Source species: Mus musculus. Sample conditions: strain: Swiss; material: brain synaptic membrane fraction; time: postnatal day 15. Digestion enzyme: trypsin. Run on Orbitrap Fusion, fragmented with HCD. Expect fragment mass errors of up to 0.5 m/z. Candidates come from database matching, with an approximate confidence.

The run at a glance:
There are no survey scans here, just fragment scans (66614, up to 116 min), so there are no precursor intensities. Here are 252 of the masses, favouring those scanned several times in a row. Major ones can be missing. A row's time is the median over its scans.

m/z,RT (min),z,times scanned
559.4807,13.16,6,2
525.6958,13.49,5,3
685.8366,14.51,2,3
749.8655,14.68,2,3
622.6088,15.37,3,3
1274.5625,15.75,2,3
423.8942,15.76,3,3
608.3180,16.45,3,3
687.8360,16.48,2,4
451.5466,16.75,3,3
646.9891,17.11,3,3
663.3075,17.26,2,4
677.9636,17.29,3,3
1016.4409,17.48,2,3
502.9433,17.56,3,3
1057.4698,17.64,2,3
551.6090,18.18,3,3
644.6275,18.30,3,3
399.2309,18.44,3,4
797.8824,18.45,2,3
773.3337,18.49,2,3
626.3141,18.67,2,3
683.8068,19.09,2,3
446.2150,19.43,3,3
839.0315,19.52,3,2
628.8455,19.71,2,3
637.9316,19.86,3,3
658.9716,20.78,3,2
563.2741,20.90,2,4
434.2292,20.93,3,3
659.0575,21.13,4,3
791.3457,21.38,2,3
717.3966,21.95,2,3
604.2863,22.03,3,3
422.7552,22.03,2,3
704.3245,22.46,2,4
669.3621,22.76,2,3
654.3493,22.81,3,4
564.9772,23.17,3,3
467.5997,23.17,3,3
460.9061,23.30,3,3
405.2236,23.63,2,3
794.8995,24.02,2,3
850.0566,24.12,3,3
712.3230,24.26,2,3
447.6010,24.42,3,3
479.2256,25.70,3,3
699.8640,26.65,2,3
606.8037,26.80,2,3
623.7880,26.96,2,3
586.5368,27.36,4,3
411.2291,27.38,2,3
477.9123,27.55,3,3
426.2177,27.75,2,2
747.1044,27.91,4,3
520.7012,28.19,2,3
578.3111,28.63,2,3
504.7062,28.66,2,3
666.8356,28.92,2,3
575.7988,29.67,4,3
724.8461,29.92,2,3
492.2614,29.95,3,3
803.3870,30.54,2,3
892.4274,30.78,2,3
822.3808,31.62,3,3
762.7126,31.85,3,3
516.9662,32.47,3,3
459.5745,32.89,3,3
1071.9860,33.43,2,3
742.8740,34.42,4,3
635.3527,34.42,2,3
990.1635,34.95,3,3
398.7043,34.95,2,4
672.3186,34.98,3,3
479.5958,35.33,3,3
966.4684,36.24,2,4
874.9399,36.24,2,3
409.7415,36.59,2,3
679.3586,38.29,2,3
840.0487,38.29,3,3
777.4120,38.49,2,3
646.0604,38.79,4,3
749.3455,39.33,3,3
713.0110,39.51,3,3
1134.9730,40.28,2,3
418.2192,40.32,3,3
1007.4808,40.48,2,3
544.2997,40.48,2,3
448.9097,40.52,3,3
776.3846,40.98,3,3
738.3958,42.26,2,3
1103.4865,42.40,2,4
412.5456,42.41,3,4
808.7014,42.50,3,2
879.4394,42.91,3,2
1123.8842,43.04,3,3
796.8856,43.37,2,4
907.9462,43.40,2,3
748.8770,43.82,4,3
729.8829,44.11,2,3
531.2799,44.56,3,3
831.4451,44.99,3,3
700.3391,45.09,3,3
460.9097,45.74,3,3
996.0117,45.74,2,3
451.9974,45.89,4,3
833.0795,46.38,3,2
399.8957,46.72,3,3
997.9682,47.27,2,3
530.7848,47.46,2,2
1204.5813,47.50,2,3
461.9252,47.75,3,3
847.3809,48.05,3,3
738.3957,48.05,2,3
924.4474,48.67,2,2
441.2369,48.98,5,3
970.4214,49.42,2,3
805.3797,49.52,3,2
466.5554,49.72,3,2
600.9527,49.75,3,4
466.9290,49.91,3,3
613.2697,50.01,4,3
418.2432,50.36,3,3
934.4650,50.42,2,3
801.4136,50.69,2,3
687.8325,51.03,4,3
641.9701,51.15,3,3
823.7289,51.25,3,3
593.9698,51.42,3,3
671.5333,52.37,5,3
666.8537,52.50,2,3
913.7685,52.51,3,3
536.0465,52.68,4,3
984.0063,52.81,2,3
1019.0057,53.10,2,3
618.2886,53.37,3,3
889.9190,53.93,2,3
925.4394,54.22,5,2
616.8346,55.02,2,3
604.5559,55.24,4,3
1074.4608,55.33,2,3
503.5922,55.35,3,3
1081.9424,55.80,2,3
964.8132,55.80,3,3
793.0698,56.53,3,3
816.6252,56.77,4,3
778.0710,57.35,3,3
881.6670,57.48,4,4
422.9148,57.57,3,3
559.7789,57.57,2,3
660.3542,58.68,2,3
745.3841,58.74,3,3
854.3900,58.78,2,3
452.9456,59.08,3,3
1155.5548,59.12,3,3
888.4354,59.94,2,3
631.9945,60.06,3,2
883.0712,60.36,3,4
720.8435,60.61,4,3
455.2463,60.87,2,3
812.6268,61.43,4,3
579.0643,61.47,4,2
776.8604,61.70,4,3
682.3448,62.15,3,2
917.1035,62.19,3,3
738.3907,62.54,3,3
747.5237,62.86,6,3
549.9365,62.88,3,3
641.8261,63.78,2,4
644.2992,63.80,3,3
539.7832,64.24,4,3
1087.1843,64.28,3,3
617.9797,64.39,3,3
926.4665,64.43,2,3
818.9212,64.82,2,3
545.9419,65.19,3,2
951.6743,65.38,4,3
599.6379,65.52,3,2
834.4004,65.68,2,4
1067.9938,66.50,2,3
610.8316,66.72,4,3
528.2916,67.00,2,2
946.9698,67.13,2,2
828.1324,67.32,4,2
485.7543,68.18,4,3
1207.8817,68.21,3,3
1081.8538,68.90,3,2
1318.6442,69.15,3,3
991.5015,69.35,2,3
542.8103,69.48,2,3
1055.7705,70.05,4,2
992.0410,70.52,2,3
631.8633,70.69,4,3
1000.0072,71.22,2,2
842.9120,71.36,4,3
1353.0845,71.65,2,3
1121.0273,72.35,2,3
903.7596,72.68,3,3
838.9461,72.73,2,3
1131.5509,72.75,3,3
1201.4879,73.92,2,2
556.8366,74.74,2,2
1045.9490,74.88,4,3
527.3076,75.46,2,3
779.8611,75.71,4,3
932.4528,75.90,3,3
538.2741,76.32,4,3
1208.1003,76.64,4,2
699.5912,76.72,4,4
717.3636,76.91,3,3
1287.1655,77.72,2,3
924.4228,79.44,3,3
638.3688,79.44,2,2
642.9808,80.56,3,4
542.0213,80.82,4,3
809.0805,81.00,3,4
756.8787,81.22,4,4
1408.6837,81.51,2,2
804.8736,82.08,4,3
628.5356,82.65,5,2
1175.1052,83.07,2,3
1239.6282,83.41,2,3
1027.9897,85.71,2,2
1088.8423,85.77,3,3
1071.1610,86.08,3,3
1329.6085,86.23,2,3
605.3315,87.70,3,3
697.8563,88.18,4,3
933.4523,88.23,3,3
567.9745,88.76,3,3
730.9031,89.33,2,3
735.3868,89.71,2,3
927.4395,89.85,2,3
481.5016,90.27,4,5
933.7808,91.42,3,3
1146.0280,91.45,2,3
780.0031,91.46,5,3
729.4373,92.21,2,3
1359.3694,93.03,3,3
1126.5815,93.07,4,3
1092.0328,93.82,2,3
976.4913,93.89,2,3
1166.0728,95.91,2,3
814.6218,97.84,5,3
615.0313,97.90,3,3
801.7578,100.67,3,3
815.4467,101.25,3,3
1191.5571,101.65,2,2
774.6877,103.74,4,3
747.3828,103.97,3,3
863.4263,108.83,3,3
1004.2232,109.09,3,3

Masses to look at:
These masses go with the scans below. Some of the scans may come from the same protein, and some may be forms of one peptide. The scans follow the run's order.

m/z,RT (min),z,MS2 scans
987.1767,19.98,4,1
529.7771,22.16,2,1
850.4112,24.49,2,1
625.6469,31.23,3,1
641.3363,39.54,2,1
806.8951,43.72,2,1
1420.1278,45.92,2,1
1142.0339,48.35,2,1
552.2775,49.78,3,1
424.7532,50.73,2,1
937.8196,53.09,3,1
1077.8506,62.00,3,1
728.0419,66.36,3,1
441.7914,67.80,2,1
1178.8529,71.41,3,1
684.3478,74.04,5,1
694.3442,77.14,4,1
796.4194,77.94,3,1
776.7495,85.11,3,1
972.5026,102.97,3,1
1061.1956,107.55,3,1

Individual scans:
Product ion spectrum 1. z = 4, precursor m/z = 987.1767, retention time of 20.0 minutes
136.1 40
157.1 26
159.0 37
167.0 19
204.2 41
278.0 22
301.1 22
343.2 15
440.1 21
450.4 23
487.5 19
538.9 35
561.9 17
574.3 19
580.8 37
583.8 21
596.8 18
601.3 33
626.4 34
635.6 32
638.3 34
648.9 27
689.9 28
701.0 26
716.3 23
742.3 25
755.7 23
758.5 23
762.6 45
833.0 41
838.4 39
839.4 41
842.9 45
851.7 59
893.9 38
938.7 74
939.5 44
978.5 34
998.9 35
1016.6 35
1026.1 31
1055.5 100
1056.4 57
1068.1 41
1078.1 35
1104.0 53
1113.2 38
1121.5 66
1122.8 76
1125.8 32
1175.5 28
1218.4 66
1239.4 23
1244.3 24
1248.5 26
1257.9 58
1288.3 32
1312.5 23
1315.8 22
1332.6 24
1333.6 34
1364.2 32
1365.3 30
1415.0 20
Best candidate: QNHSKYPAPSSSSSSSSSSSSSSPSSVNYSESNSTDSTK isolated at M+2 90%
Source protein: Ran-binding protein 10 (Ranbp10, Q6VN19)
Assignments:
450.4  y4
638.3  y6
839.4  y8
1055.5  y10
1218.4  y11
1332.6  y12
716.3  y13++
1026.1  y20++
1113.2  y22++
758.5  b6
1078.1  b22++
1121.5  b23++
838.4  b26+++ or b7-NH3
1248.5  b26-NH3++ or b26-H2O++
136.1  Y immonium
1056.4  y10 M+1

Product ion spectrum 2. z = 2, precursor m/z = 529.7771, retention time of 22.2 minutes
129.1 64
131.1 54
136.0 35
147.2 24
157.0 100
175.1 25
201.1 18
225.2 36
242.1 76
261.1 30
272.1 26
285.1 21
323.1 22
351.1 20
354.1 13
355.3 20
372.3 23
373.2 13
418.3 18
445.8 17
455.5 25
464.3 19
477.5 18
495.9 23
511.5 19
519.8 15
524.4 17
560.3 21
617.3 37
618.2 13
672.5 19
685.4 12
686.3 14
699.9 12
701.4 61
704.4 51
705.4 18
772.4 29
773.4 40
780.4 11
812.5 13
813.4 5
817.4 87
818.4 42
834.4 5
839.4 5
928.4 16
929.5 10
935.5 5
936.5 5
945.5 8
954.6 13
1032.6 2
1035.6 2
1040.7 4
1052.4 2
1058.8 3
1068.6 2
Best candidate: LQLSGPSDNK 99%
Source protein: Protein FAM171A2 (Fam171a2, A2A699)
Assignments:
147.2  y1
261.1  y2
560.3  y5
617.3  y6
704.4  y7
817.4  y8
945.5  y9
242.1  b2
355.3  b3
129.1  y1-H2O
686.3  y7-H2O
928.4  y9-NH3
225.2  b2-NH3
780.4  b8-H2O
618.2  y6 M+1
705.4  y7 M+1
818.4  y8 M+1
929.5  y9-NH3 M+1

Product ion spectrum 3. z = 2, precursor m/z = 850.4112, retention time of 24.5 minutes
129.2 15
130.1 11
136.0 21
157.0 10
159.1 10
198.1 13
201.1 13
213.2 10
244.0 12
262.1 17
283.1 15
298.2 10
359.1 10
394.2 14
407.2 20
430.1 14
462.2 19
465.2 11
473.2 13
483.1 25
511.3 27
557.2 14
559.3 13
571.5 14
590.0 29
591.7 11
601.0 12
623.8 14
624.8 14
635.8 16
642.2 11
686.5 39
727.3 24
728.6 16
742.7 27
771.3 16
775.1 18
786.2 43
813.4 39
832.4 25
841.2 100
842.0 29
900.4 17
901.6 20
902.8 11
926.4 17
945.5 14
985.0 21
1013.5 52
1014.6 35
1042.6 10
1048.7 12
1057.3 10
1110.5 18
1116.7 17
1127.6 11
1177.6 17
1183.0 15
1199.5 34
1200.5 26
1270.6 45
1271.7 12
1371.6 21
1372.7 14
Best candidate: AGSITAWSAQHQAESR 99%
Source protein: RIKEN cDNA B630019K06 gene (B630019K06Rik, Q7TNS5)
Assignments:
262.1  y2
462.2  y4
727.3  y6
926.4  y8
1013.5  y9
1199.5  y10
1270.6  y11
635.8  y11++
1371.6  y12
686.5  y12++
786.2  y14++
129.2  b2
430.1  b5
1110.5  b11
198.1  b3-H2O
483.1  b6-H2O
473.2  a6
945.5  a10
841.2  parent-H2O++
159.1  W immonium
1014.6  y9 M+1
1200.5  y10 M+1
1271.7  y11 M+1
1372.7  y12 M+1

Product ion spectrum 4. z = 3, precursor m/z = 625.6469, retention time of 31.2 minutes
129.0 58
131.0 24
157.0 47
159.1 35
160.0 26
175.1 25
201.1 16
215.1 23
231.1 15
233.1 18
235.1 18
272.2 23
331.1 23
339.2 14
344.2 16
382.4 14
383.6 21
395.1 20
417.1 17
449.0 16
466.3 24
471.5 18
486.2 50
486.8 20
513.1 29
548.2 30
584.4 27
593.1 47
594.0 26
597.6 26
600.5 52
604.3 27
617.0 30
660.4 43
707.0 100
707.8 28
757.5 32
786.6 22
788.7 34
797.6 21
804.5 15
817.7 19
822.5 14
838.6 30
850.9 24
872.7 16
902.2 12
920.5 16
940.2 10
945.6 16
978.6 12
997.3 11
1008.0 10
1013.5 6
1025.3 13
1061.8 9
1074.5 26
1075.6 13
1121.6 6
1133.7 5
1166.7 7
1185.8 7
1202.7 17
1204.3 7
Best candidate: MTETPIQEEQASIKNR 99%
Source protein: Ran-binding protein 10 (Ranbp10, Q6VN19)
Assignments:
175.1  y1
417.1  y3
617.0  y5
945.6  y8
1074.5  y9
1202.7  y10
707.0  y12++
757.5  y13++
872.7  y15++
233.1  b2
850.9  b15++
157.0  y1-H2O
215.1  b2-H2O
1075.6  y9 M+1

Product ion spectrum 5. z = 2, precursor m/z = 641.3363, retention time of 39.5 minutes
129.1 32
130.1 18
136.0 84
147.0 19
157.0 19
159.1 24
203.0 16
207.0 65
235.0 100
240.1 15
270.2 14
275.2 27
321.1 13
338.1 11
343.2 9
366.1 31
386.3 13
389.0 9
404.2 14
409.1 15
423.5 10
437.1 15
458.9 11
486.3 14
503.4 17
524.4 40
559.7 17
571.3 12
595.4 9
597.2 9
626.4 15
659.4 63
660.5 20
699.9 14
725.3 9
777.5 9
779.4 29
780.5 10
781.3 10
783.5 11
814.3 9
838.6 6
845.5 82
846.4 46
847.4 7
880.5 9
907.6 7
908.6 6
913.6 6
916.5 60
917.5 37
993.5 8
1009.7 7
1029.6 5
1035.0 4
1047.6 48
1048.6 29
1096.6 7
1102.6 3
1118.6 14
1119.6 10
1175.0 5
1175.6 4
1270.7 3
Best candidate: YAMAWGVVEKK 99%
Source protein: Serine beta-lactamase-like protein LACTB, mitochondrial (Lactb, Q9EP89)
Assignments:
147.0  y1
275.2  y2
404.2  y3
503.4  y4
659.4  y6
845.5  y7
423.5  y7++
916.5  y8
458.9  y8++
1047.6  y9
524.4  y9++
1118.6  y10
235.0  b2
366.1  b3
437.1  b4
779.4  b7
129.1  y1-H2O
386.3  y3-H2O
486.3  y4-NH3
1029.6  y9-H2O
207.0  a2
338.1  a3
409.1  a4
159.1  W immonium
660.5  y6 M+1
780.5  b7 M+1
846.4  y7 M+1
917.5  y8 M+1
1048.6  y9 M+1
1119.6  y10 M+1

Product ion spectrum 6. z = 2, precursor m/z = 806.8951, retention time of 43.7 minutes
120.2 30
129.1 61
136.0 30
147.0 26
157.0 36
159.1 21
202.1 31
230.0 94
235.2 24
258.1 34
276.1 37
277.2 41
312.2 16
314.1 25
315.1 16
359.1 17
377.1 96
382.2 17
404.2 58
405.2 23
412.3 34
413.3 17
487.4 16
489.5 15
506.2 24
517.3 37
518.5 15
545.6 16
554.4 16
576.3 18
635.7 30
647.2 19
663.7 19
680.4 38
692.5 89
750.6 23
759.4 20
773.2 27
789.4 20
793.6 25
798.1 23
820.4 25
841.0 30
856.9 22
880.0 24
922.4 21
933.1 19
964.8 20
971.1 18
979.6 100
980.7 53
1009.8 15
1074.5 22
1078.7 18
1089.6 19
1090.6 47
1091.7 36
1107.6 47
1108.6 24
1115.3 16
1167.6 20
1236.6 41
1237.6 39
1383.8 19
Best candidate: NDFEQGELYLKEK 99%
Source protein: Serine beta-lactamase-like protein LACTB, mitochondrial (Lactb, Q9EP89)
Assignments:
147.0  y1
276.1  y2
404.2  y3
517.3  y4
680.4  y5
793.6  y6
922.4  y7
979.6  y8
1107.6  y9
554.4  y9++
1236.6  y10
1383.8  y11
692.5  y11++
230.0  b2
377.1  b3
506.2  b4
820.4  b7
129.1  y1-H2O
258.1  y2-H2O
1089.6  y9-H2O
1090.6  y9-NH3
359.1  b3-H2O
202.1  a2
798.1  parent-H2O++
120.2  F immonium
136.0  Y immonium
518.5  y4 M+1
980.7  y8 M+1
1091.7  y9-NH3 M+1
1108.6  y9 M+1
1237.6  y10 M+1

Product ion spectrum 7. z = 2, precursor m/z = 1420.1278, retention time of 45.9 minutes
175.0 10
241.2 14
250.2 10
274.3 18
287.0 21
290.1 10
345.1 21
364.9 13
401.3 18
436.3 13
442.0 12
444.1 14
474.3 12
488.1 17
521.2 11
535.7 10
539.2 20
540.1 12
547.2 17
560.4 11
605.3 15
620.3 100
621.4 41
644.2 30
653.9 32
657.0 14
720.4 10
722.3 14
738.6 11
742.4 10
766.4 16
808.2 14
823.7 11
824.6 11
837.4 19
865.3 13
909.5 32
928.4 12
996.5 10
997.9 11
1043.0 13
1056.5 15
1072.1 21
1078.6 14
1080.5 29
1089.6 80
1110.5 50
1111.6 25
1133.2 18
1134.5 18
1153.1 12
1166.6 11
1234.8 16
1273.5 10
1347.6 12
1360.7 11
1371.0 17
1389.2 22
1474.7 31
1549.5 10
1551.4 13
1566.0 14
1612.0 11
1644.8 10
Best candidate: SADVTTSPYVDTQNSYGGSTSTPSSSSR 99%
Source protein: Hamartin (Tsc1, Q9EP53)
Assignments:
436.3  y4
620.3  y6
909.5  y9
996.5  y10
1110.5  y12
1273.5  y13
1360.7  y14
1474.7  y15
1089.6  y21++
1133.2  y22++
474.3  b5
1347.6  b13-H2O
345.1  a4
621.4  y6 M+1
1111.6  y12 M+1

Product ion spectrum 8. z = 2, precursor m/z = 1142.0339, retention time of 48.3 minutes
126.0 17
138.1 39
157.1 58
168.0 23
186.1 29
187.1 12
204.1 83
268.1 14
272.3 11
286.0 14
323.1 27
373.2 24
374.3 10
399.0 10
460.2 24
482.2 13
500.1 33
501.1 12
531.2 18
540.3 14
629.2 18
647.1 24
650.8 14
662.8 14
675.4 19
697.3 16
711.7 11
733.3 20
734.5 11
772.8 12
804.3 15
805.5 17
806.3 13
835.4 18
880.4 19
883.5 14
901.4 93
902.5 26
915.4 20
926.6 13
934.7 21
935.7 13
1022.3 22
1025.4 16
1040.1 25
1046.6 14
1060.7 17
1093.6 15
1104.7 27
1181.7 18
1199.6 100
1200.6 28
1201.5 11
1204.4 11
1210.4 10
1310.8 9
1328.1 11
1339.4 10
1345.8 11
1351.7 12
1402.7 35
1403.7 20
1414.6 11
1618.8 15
Best candidate: no peptide assigned

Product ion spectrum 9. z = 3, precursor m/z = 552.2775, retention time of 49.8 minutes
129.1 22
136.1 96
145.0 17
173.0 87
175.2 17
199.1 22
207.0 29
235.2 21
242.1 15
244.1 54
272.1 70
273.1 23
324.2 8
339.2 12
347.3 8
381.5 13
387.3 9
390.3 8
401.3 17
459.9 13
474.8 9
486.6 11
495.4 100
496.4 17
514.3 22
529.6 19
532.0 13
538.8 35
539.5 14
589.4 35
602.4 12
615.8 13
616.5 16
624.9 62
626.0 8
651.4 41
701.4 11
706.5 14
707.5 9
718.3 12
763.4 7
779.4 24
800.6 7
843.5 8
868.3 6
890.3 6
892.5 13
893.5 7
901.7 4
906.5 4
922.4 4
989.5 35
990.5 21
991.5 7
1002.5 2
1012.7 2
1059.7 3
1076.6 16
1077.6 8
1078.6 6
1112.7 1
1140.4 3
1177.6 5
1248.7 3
Best candidate: DGAYATSPLQHLEPR 99%
Source protein: RIKEN cDNA B630019K06 gene (B630019K06Rik, Q7TNS5)
Assignments:
175.2  y1
272.1  y2
401.3  y3
514.3  y4
651.4  y5
779.4  y6
390.3  y6++
892.5  y7
989.5  y8
495.4  y8++
1076.6  y9
538.8  y9++
1177.6  y10
589.4  y10++
1248.7  y11
624.9  y11++
706.5  y12++
173.0  b2
244.1  b3
763.4  b8
615.8  y11-H2O++
145.0  a2
136.1  Y immonium
893.5  y7 M+1
990.5  y8 M+1
1077.6  y9 M+1

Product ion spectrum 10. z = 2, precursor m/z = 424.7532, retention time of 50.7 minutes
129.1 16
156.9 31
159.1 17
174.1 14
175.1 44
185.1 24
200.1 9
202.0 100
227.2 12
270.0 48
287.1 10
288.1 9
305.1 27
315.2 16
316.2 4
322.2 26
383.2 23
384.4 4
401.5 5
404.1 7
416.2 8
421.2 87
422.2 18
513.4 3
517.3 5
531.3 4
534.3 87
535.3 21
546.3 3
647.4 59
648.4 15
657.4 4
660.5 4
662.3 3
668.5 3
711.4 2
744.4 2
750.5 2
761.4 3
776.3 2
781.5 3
Best candidate: SNLLVFR 99%
Source protein: Tyrosine-protein kinase JAK2 (Jak2, Q62120)
Assignments:
175.1  y1
322.2  y2
421.2  y3
534.3  y4
647.4  y5
761.4  y6
202.0  b2
315.2  b3
305.1  y2-NH3
517.3  y4-NH3
744.4  y6-NH3
185.1  b2-NH3
657.4  b6-NH3
174.1  a2
287.1  a3
422.2  y3 M+1
535.3  y4 M+1
648.4  y5 M+1

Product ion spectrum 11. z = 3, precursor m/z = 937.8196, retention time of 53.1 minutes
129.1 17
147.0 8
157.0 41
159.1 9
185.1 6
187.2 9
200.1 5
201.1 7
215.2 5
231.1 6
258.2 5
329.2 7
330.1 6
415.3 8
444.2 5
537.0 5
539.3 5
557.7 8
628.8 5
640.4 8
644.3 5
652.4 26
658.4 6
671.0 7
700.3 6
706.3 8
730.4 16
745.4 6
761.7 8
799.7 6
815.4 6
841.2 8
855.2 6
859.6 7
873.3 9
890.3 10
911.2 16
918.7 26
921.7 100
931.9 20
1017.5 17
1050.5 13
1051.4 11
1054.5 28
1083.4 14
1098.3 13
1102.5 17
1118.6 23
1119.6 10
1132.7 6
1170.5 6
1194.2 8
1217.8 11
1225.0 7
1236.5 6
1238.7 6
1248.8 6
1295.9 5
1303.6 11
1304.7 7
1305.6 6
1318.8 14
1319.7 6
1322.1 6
Best candidate: AEAQAQRAQEEQAWVQLKEQEVLK isolated at M+1 90%
Source protein: Small ribosomal subunit protein mS26 (Mrps26, Q80ZS3)
Assignments:
147.0  y1
745.4  y6
873.3  y7
1170.5  y19++
201.1  b2
1083.4  b10
671.0  b12++
706.3  b13++
1098.3  b19++
129.1  y1-H2O
1217.8  b21-H2O++
931.9  parent-H2O+++
159.1  W immonium

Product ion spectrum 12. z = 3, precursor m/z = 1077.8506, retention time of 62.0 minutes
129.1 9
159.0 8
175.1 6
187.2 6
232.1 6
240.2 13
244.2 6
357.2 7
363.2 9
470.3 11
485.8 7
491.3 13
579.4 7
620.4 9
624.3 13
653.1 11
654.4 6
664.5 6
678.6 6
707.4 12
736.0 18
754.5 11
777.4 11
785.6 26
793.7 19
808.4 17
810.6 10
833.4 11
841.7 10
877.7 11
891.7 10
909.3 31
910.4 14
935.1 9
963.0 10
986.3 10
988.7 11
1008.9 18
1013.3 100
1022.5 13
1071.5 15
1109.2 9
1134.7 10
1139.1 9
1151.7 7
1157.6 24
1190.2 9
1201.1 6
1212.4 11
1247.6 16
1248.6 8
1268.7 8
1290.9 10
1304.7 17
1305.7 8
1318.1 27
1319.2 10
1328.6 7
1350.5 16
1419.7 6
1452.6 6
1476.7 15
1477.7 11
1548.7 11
Best candidate: VTRLPSVSDENENQLAGDGPAGLTTSEGAMGR isolated at M+2 95%
Source protein: Consortin (Cnst, Q8CBC4)
Assignments:
175.1  y1
232.1  y2
363.2  y3
491.3  y5
620.4  y6
707.4  y7
808.4  y8
909.3  y9
1022.5  y10
1247.6  y13
624.3  y13++
1304.7  y14
653.1  y14++
1419.7  y15
1476.7  y16
357.2  b3
470.3  b4
654.4  b6
664.5  b12++
785.6  b14++
877.7  b16++
1071.5  parent-H2O+++
910.4  y9 M+1
1248.6  y13 M+1
1477.7  y16 M+1

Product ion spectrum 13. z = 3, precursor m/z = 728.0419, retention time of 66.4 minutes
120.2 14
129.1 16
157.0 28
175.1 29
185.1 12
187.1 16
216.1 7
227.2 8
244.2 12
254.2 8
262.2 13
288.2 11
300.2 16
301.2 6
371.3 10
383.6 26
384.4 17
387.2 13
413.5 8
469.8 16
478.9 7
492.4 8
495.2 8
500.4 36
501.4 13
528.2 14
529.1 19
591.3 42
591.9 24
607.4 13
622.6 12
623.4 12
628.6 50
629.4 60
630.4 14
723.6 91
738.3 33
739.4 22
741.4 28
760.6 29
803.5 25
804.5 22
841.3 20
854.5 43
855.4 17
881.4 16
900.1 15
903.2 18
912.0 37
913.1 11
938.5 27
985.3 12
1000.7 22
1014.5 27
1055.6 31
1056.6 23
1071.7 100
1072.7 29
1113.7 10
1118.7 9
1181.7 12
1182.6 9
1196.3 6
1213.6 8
Best candidate: IRNEDLIFNESLGQGTFTK 65% or something unlisted 35%
Source protein: Tyrosine-protein kinase JAK2 (Jak2, Q62120), if the peptide is right
Assignments:
738.3  y7
938.5  y9
469.8  y9++
1181.7  y11
591.3  y11++
900.1  y16++
741.4  b6
371.3  b6++
854.5  b7
129.1  y1-H2O
495.2  b4-H2O
492.4  b8-H2O++
120.2  F immonium
855.4  b7 M+1
1182.6  y11 M+1

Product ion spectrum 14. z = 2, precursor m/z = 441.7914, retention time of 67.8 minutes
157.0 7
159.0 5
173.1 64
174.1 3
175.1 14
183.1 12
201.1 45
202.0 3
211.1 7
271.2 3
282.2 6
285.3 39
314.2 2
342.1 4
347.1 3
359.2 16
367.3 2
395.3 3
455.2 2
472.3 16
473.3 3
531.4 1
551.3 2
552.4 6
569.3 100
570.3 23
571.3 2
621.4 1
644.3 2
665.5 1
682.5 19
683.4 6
Best candidate: SLLPLALR 99%
Source protein: Junctophilin-4 (Jph4, Q80WT0)
Assignments:
175.1  y1
359.2  y3
472.3  y4
569.3  y5
285.3  y5++
682.5  y6
201.1  b2
271.2  y2-NH3
551.3  y5-H2O
552.4  y5-NH3
183.1  b2-H2O
173.1  a2
473.3  y4 M+1
570.3  y5 M+1
683.4  y6 M+1

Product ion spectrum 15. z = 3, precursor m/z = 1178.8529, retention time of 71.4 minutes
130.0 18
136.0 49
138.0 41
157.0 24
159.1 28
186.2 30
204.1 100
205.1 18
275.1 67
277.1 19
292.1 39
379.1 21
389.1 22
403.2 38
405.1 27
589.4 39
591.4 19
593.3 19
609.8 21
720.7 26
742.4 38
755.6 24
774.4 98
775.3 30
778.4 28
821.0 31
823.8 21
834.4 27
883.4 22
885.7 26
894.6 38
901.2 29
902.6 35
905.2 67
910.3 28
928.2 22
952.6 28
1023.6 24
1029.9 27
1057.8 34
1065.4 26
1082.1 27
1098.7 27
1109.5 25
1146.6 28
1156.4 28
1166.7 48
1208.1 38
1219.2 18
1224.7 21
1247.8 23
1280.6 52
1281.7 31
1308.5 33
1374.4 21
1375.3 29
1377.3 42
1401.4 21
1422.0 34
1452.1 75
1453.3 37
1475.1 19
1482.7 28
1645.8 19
Best candidate: YAGLWKDGFQDGYGTETYSDGGTYQGQWQAGK 99%
Source protein: Junctophilin-4 (Jph4, Q80WT0)
Assignments:
204.1  y2
275.1  y3
403.2  y4
589.4  y5
774.4  y7
902.6  y8
1065.4  y9
1280.6  y12
1482.7  y14
1645.8  y15
1082.1  y29+++
292.1  b3
405.1  b4
591.4  b5
834.4  b7
1156.4  b21++
186.2  y2-H2O
1166.7  y10 or b10
136.0  Y immonium
159.1  W immonium
775.3  y7 M+1

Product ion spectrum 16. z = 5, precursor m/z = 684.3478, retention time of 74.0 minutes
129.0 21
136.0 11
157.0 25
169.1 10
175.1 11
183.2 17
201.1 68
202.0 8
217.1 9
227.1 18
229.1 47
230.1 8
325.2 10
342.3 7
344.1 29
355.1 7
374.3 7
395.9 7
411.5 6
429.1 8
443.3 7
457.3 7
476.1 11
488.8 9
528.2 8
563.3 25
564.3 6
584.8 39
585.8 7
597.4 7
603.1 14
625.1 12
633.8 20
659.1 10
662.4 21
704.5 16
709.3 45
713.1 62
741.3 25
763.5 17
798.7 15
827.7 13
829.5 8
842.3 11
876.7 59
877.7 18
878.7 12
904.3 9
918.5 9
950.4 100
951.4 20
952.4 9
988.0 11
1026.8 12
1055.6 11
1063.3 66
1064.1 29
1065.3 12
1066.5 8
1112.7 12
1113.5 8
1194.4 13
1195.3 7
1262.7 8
Best candidate: LDLDLPVQHYVPEFPEKEYEGEKVSVTTR 99%
Source protein: Serine beta-lactamase-like protein LACTB, mitochondrial (Lactb, Q9EP89)
Assignments:
175.1  y1
476.1  y4
563.3  y5
662.4  y6
395.9  y7++
488.8  y9++
763.5  y13++
876.7  y15++
584.8  y15+++
633.8  y16+++
1063.3  y18++
709.3  y18+++
1112.7  y19++
1262.7  y21++
842.3  y21+++
988.0  y25+++
229.1  b2
342.3  b3
457.3  b4
157.0  y1-H2O
201.1  a2
950.4  y16++ or y24+++
1194.4  y20++ or b10
136.0  Y immonium
564.3  y5 M+1

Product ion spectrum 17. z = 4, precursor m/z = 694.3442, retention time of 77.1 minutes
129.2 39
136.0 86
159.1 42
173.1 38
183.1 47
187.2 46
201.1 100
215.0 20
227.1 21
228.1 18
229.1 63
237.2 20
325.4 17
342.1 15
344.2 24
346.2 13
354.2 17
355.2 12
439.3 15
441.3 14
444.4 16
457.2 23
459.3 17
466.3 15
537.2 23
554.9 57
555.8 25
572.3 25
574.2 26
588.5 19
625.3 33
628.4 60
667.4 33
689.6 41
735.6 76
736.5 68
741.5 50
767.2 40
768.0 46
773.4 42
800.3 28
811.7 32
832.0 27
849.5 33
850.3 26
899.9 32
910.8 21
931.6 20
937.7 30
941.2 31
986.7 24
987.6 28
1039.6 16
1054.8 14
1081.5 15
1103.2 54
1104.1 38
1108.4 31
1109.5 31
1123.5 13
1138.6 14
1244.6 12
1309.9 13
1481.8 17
Against scan 16, this peptide measures about 643.35 Da lighter. Recurring here: scan 16's b2, b3 and b4. Moved by the same mass, divided by the ion's charge: scan 16's y15++ to 554.9 (y9++ here), y18++ to 741.5 (y12++ here), y21++ to 941.2 (y15++ here), y25+++ to 773.4 (y19+++ here).
Best candidate: LDLDLPVQHYVPEFPEKEYEGEK 99%
Source protein: Serine beta-lactamase-like protein LACTB, mitochondrial (Lactb, Q9EP89)
Assignments:
625.3  y5
1108.4  y9
554.9  y9++
1481.8  y12
741.5  y12++
941.2  y15++
1054.8  y17++
1103.2  y18++
773.4  y19+++
849.5  y21+++
229.1  b2
342.1  b3
457.2  b4
667.4  b6
129.2  y1-H2O
444.4  y4-H2O
439.3  b4-H2O
201.1  a2
136.0  Y immonium

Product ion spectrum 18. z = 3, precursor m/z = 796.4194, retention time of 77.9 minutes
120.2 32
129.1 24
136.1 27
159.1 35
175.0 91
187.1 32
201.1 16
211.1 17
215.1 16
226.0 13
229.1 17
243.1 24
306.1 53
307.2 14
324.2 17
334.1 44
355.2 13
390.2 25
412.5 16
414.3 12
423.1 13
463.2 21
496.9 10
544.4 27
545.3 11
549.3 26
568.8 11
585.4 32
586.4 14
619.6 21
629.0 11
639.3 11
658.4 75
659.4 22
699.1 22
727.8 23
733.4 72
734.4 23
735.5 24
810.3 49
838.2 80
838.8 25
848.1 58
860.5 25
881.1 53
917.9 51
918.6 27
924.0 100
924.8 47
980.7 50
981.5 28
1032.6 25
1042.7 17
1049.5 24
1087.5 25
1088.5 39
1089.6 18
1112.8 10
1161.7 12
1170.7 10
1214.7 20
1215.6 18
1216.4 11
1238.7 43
Best candidate: no reliable match

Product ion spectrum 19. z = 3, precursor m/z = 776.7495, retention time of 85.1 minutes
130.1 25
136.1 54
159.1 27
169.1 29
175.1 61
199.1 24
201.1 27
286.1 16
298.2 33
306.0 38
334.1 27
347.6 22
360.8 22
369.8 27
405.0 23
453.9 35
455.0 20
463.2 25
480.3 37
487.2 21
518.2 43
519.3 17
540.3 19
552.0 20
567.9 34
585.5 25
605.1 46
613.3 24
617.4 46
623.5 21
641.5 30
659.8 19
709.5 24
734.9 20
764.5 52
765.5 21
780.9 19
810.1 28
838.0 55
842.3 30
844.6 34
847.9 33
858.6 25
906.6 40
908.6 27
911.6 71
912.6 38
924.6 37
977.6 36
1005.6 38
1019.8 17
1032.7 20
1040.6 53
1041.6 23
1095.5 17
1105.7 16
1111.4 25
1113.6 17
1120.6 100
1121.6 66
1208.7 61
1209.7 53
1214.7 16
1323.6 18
Best candidate: VGRVQTPPAVDPAEFFVLTER 99%
Source protein: Small ribosomal subunit protein mS26 (Mrps26, Q80ZS3)
Assignments:
175.1  y1
518.2  y4
617.4  y5
764.5  y6
911.6  y7
1040.6  y8
1208.7  y10
605.1  y10++
1323.6  y11
844.6  y15++
540.3  b5
641.5  b6
369.8  b7++
906.6  b9
453.9  b9++
1005.6  b10
1120.6  b11
709.5  b14++
286.1  y2-H2O
552.0  b11-H2O++
519.3  y4 M+1
765.5  y6 M+1
912.6  y7 M+1
1041.6  y8 M+1
1121.6  b11 M+1
1209.7  y10 M+1

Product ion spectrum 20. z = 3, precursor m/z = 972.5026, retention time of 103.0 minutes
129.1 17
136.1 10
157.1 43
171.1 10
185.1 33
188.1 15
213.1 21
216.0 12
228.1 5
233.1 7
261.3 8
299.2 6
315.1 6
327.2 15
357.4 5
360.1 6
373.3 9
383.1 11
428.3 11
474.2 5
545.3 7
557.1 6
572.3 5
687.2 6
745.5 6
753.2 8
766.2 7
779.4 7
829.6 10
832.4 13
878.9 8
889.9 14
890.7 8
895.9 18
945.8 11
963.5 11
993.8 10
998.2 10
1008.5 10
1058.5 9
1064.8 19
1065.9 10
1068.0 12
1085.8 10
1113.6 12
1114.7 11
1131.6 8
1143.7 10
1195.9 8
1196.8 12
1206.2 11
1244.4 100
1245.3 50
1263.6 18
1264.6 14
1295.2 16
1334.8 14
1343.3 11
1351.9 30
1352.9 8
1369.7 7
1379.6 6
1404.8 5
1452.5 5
Best candidate: LVNTPYVDNSYKWAGGGFLSTVGDLLK isolated at M+1 75% or LVNTPYVDN(+0.98)SYKWAGGGFLSTVGDLLK 20%
Source protein: Serine beta-lactamase-like protein LACTB, mitochondrial (Lactb, Q9EP89)
Assignments for the first candidate:
373.3  y3
545.3  y5
745.5  y7
832.4  y8
1263.6  y13
1334.8  y14
1064.8  y20++
1195.9  y22++
1244.4  y23++
1351.9  y25++
213.1  b2
327.2  b3
428.3  b4
1085.8  b20++
129.1  y1-H2O
1131.6  y11-H2O
998.2  y19-H2O++
185.1  a2
299.2  a3
136.1  Y immonium
1264.6  y13 M+1

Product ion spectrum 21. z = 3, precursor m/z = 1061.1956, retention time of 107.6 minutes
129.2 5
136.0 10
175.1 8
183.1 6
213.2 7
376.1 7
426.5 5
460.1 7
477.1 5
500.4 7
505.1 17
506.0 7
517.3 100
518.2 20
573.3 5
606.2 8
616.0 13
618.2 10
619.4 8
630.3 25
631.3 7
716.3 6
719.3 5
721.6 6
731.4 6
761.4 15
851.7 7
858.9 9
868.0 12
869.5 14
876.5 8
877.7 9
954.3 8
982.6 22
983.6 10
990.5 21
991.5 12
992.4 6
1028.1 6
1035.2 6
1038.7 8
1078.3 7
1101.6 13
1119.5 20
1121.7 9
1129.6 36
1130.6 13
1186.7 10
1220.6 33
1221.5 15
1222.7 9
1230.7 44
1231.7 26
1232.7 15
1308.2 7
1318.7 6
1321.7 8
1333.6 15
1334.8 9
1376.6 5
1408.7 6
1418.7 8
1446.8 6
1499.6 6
Best candidate: AVIRDLNSLFTPDYELLTENDMLPNMR isolated at M+1 99%
Source protein: Tyrosine-protein kinase JAK2 (Jak2, Q62120)
Assignments:
175.1  y1
517.3  y4
630.3  y5
761.4  y6
876.5  y7
990.5  y8
1119.5  y9
1220.6  y10
1333.6  y11
1446.8  y12
869.5  b8
982.6  b9
1129.6  b10
1230.7  b11
616.0  b11++
868.0  b15++
858.9  b15-H2O++
1101.6  a10 or y9-H2O
136.0  Y immonium
518.2  y4 M+1
631.3  y5 M+1
983.6  b9 M+1
991.5  y8 M+1
1130.6  b10 M+1
1221.5  y10 M+1
1231.7  b11 M+1

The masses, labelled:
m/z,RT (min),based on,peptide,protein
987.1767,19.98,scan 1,QNHSKYPAPSSSSSSSSSSSSSSPSSVNYSESNSTDSTK isolated at M+2,Ranbp10
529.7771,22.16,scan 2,LQLSGPSDNK,Fam171a2
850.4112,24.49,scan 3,AGSITAWSAQHQAESR,RIKEN cDNA B630019K06 gene (Q7TNS5)
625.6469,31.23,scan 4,MTETPIQEEQASIKNR,Ranbp10
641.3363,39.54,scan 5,YAMAWGVVEKK,Lactb
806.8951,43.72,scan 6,NDFEQGELYLKEK,Lactb
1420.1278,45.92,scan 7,SADVTTSPYVDTQNSYGGSTSTPSSSSR,Tsc1
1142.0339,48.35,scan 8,unknown,-
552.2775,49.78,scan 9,DGAYATSPLQHLEPR,RIKEN cDNA B630019K06 gene (Q7TNS5)
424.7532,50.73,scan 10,SNLLVFR,Jak2
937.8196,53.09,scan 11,AEAQAQRAQEEQAWVQLKEQEVLK isolated at M+1,Mrps26
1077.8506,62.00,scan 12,VTRLPSVSDENENQLAGDGPAGLTTSEGAMGR isolated at M+2,Cnst
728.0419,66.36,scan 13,IRNEDLIFNESLGQGTFTK (uncertain),"Jak2, if the peptide is right"
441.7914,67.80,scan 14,SLLPLALR,Jph4
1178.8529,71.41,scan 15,YAGLWKDGFQDGYGTETYSDGGTYQGQWQAGK,Jph4
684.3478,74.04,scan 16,LDLDLPVQHYVPEFPEKEYEGEKVSVTTR,Lactb
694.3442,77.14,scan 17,LDLDLPVQHYVPEFPEKEYEGEK,Lactb
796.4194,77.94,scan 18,unknown,-
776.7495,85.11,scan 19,VGRVQTPPAVDPAEFFVLTER,Mrps26
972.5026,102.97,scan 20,LVNTPYVDNSYKWAGGGFLSTVGDLLK isolated at M+1 (uncertain),Lactb
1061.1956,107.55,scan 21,AVIRDLNSLFTPDYELLTENDMLPNMR isolated at M+1,Jak2

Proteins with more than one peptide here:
- Scans 1 and 4: 2 peptides of Ran-binding protein 10 (Ranbp10, Q6VN19). These scans cover residues 280-295 and 400-438 of its 620 residues.
- Scans 3 and 9: 2 peptides of RIKEN cDNA B630019K06 gene (B630019K06Rik, Q7TNS5). These scans cover residues 91-105 and 279-294 of its 333 residues.
- Scans 5, 6, 16, 17 and 20: 5 peptides of Serine beta-lactamase-like protein LACTB, mitochondrial (Lactb, Q9EP89). These scans cover residues 181-209, 289-301, 387-413 and 464-474 of its 551 residues.
- Scans 10 and 21: 2 peptides of Tyrosine-protein kinase JAK2 (Jak2, Q62120). These scans cover residues 507-513 and 800-826 of its 1132 residues. Scan 13 may belong here too.
- Scans 11 and 19: 2 peptides of Small ribosomal subunit protein mS26 (Mrps26, Q80ZS3). These scans cover residues 39-59 and 136-159 of its 200 residues.
- Scans 14 and 15: 2 peptides of Junctophilin-4 (Jph4, Q80WT0). These scans cover residues 106-137 and 345-352 of its 628 residues.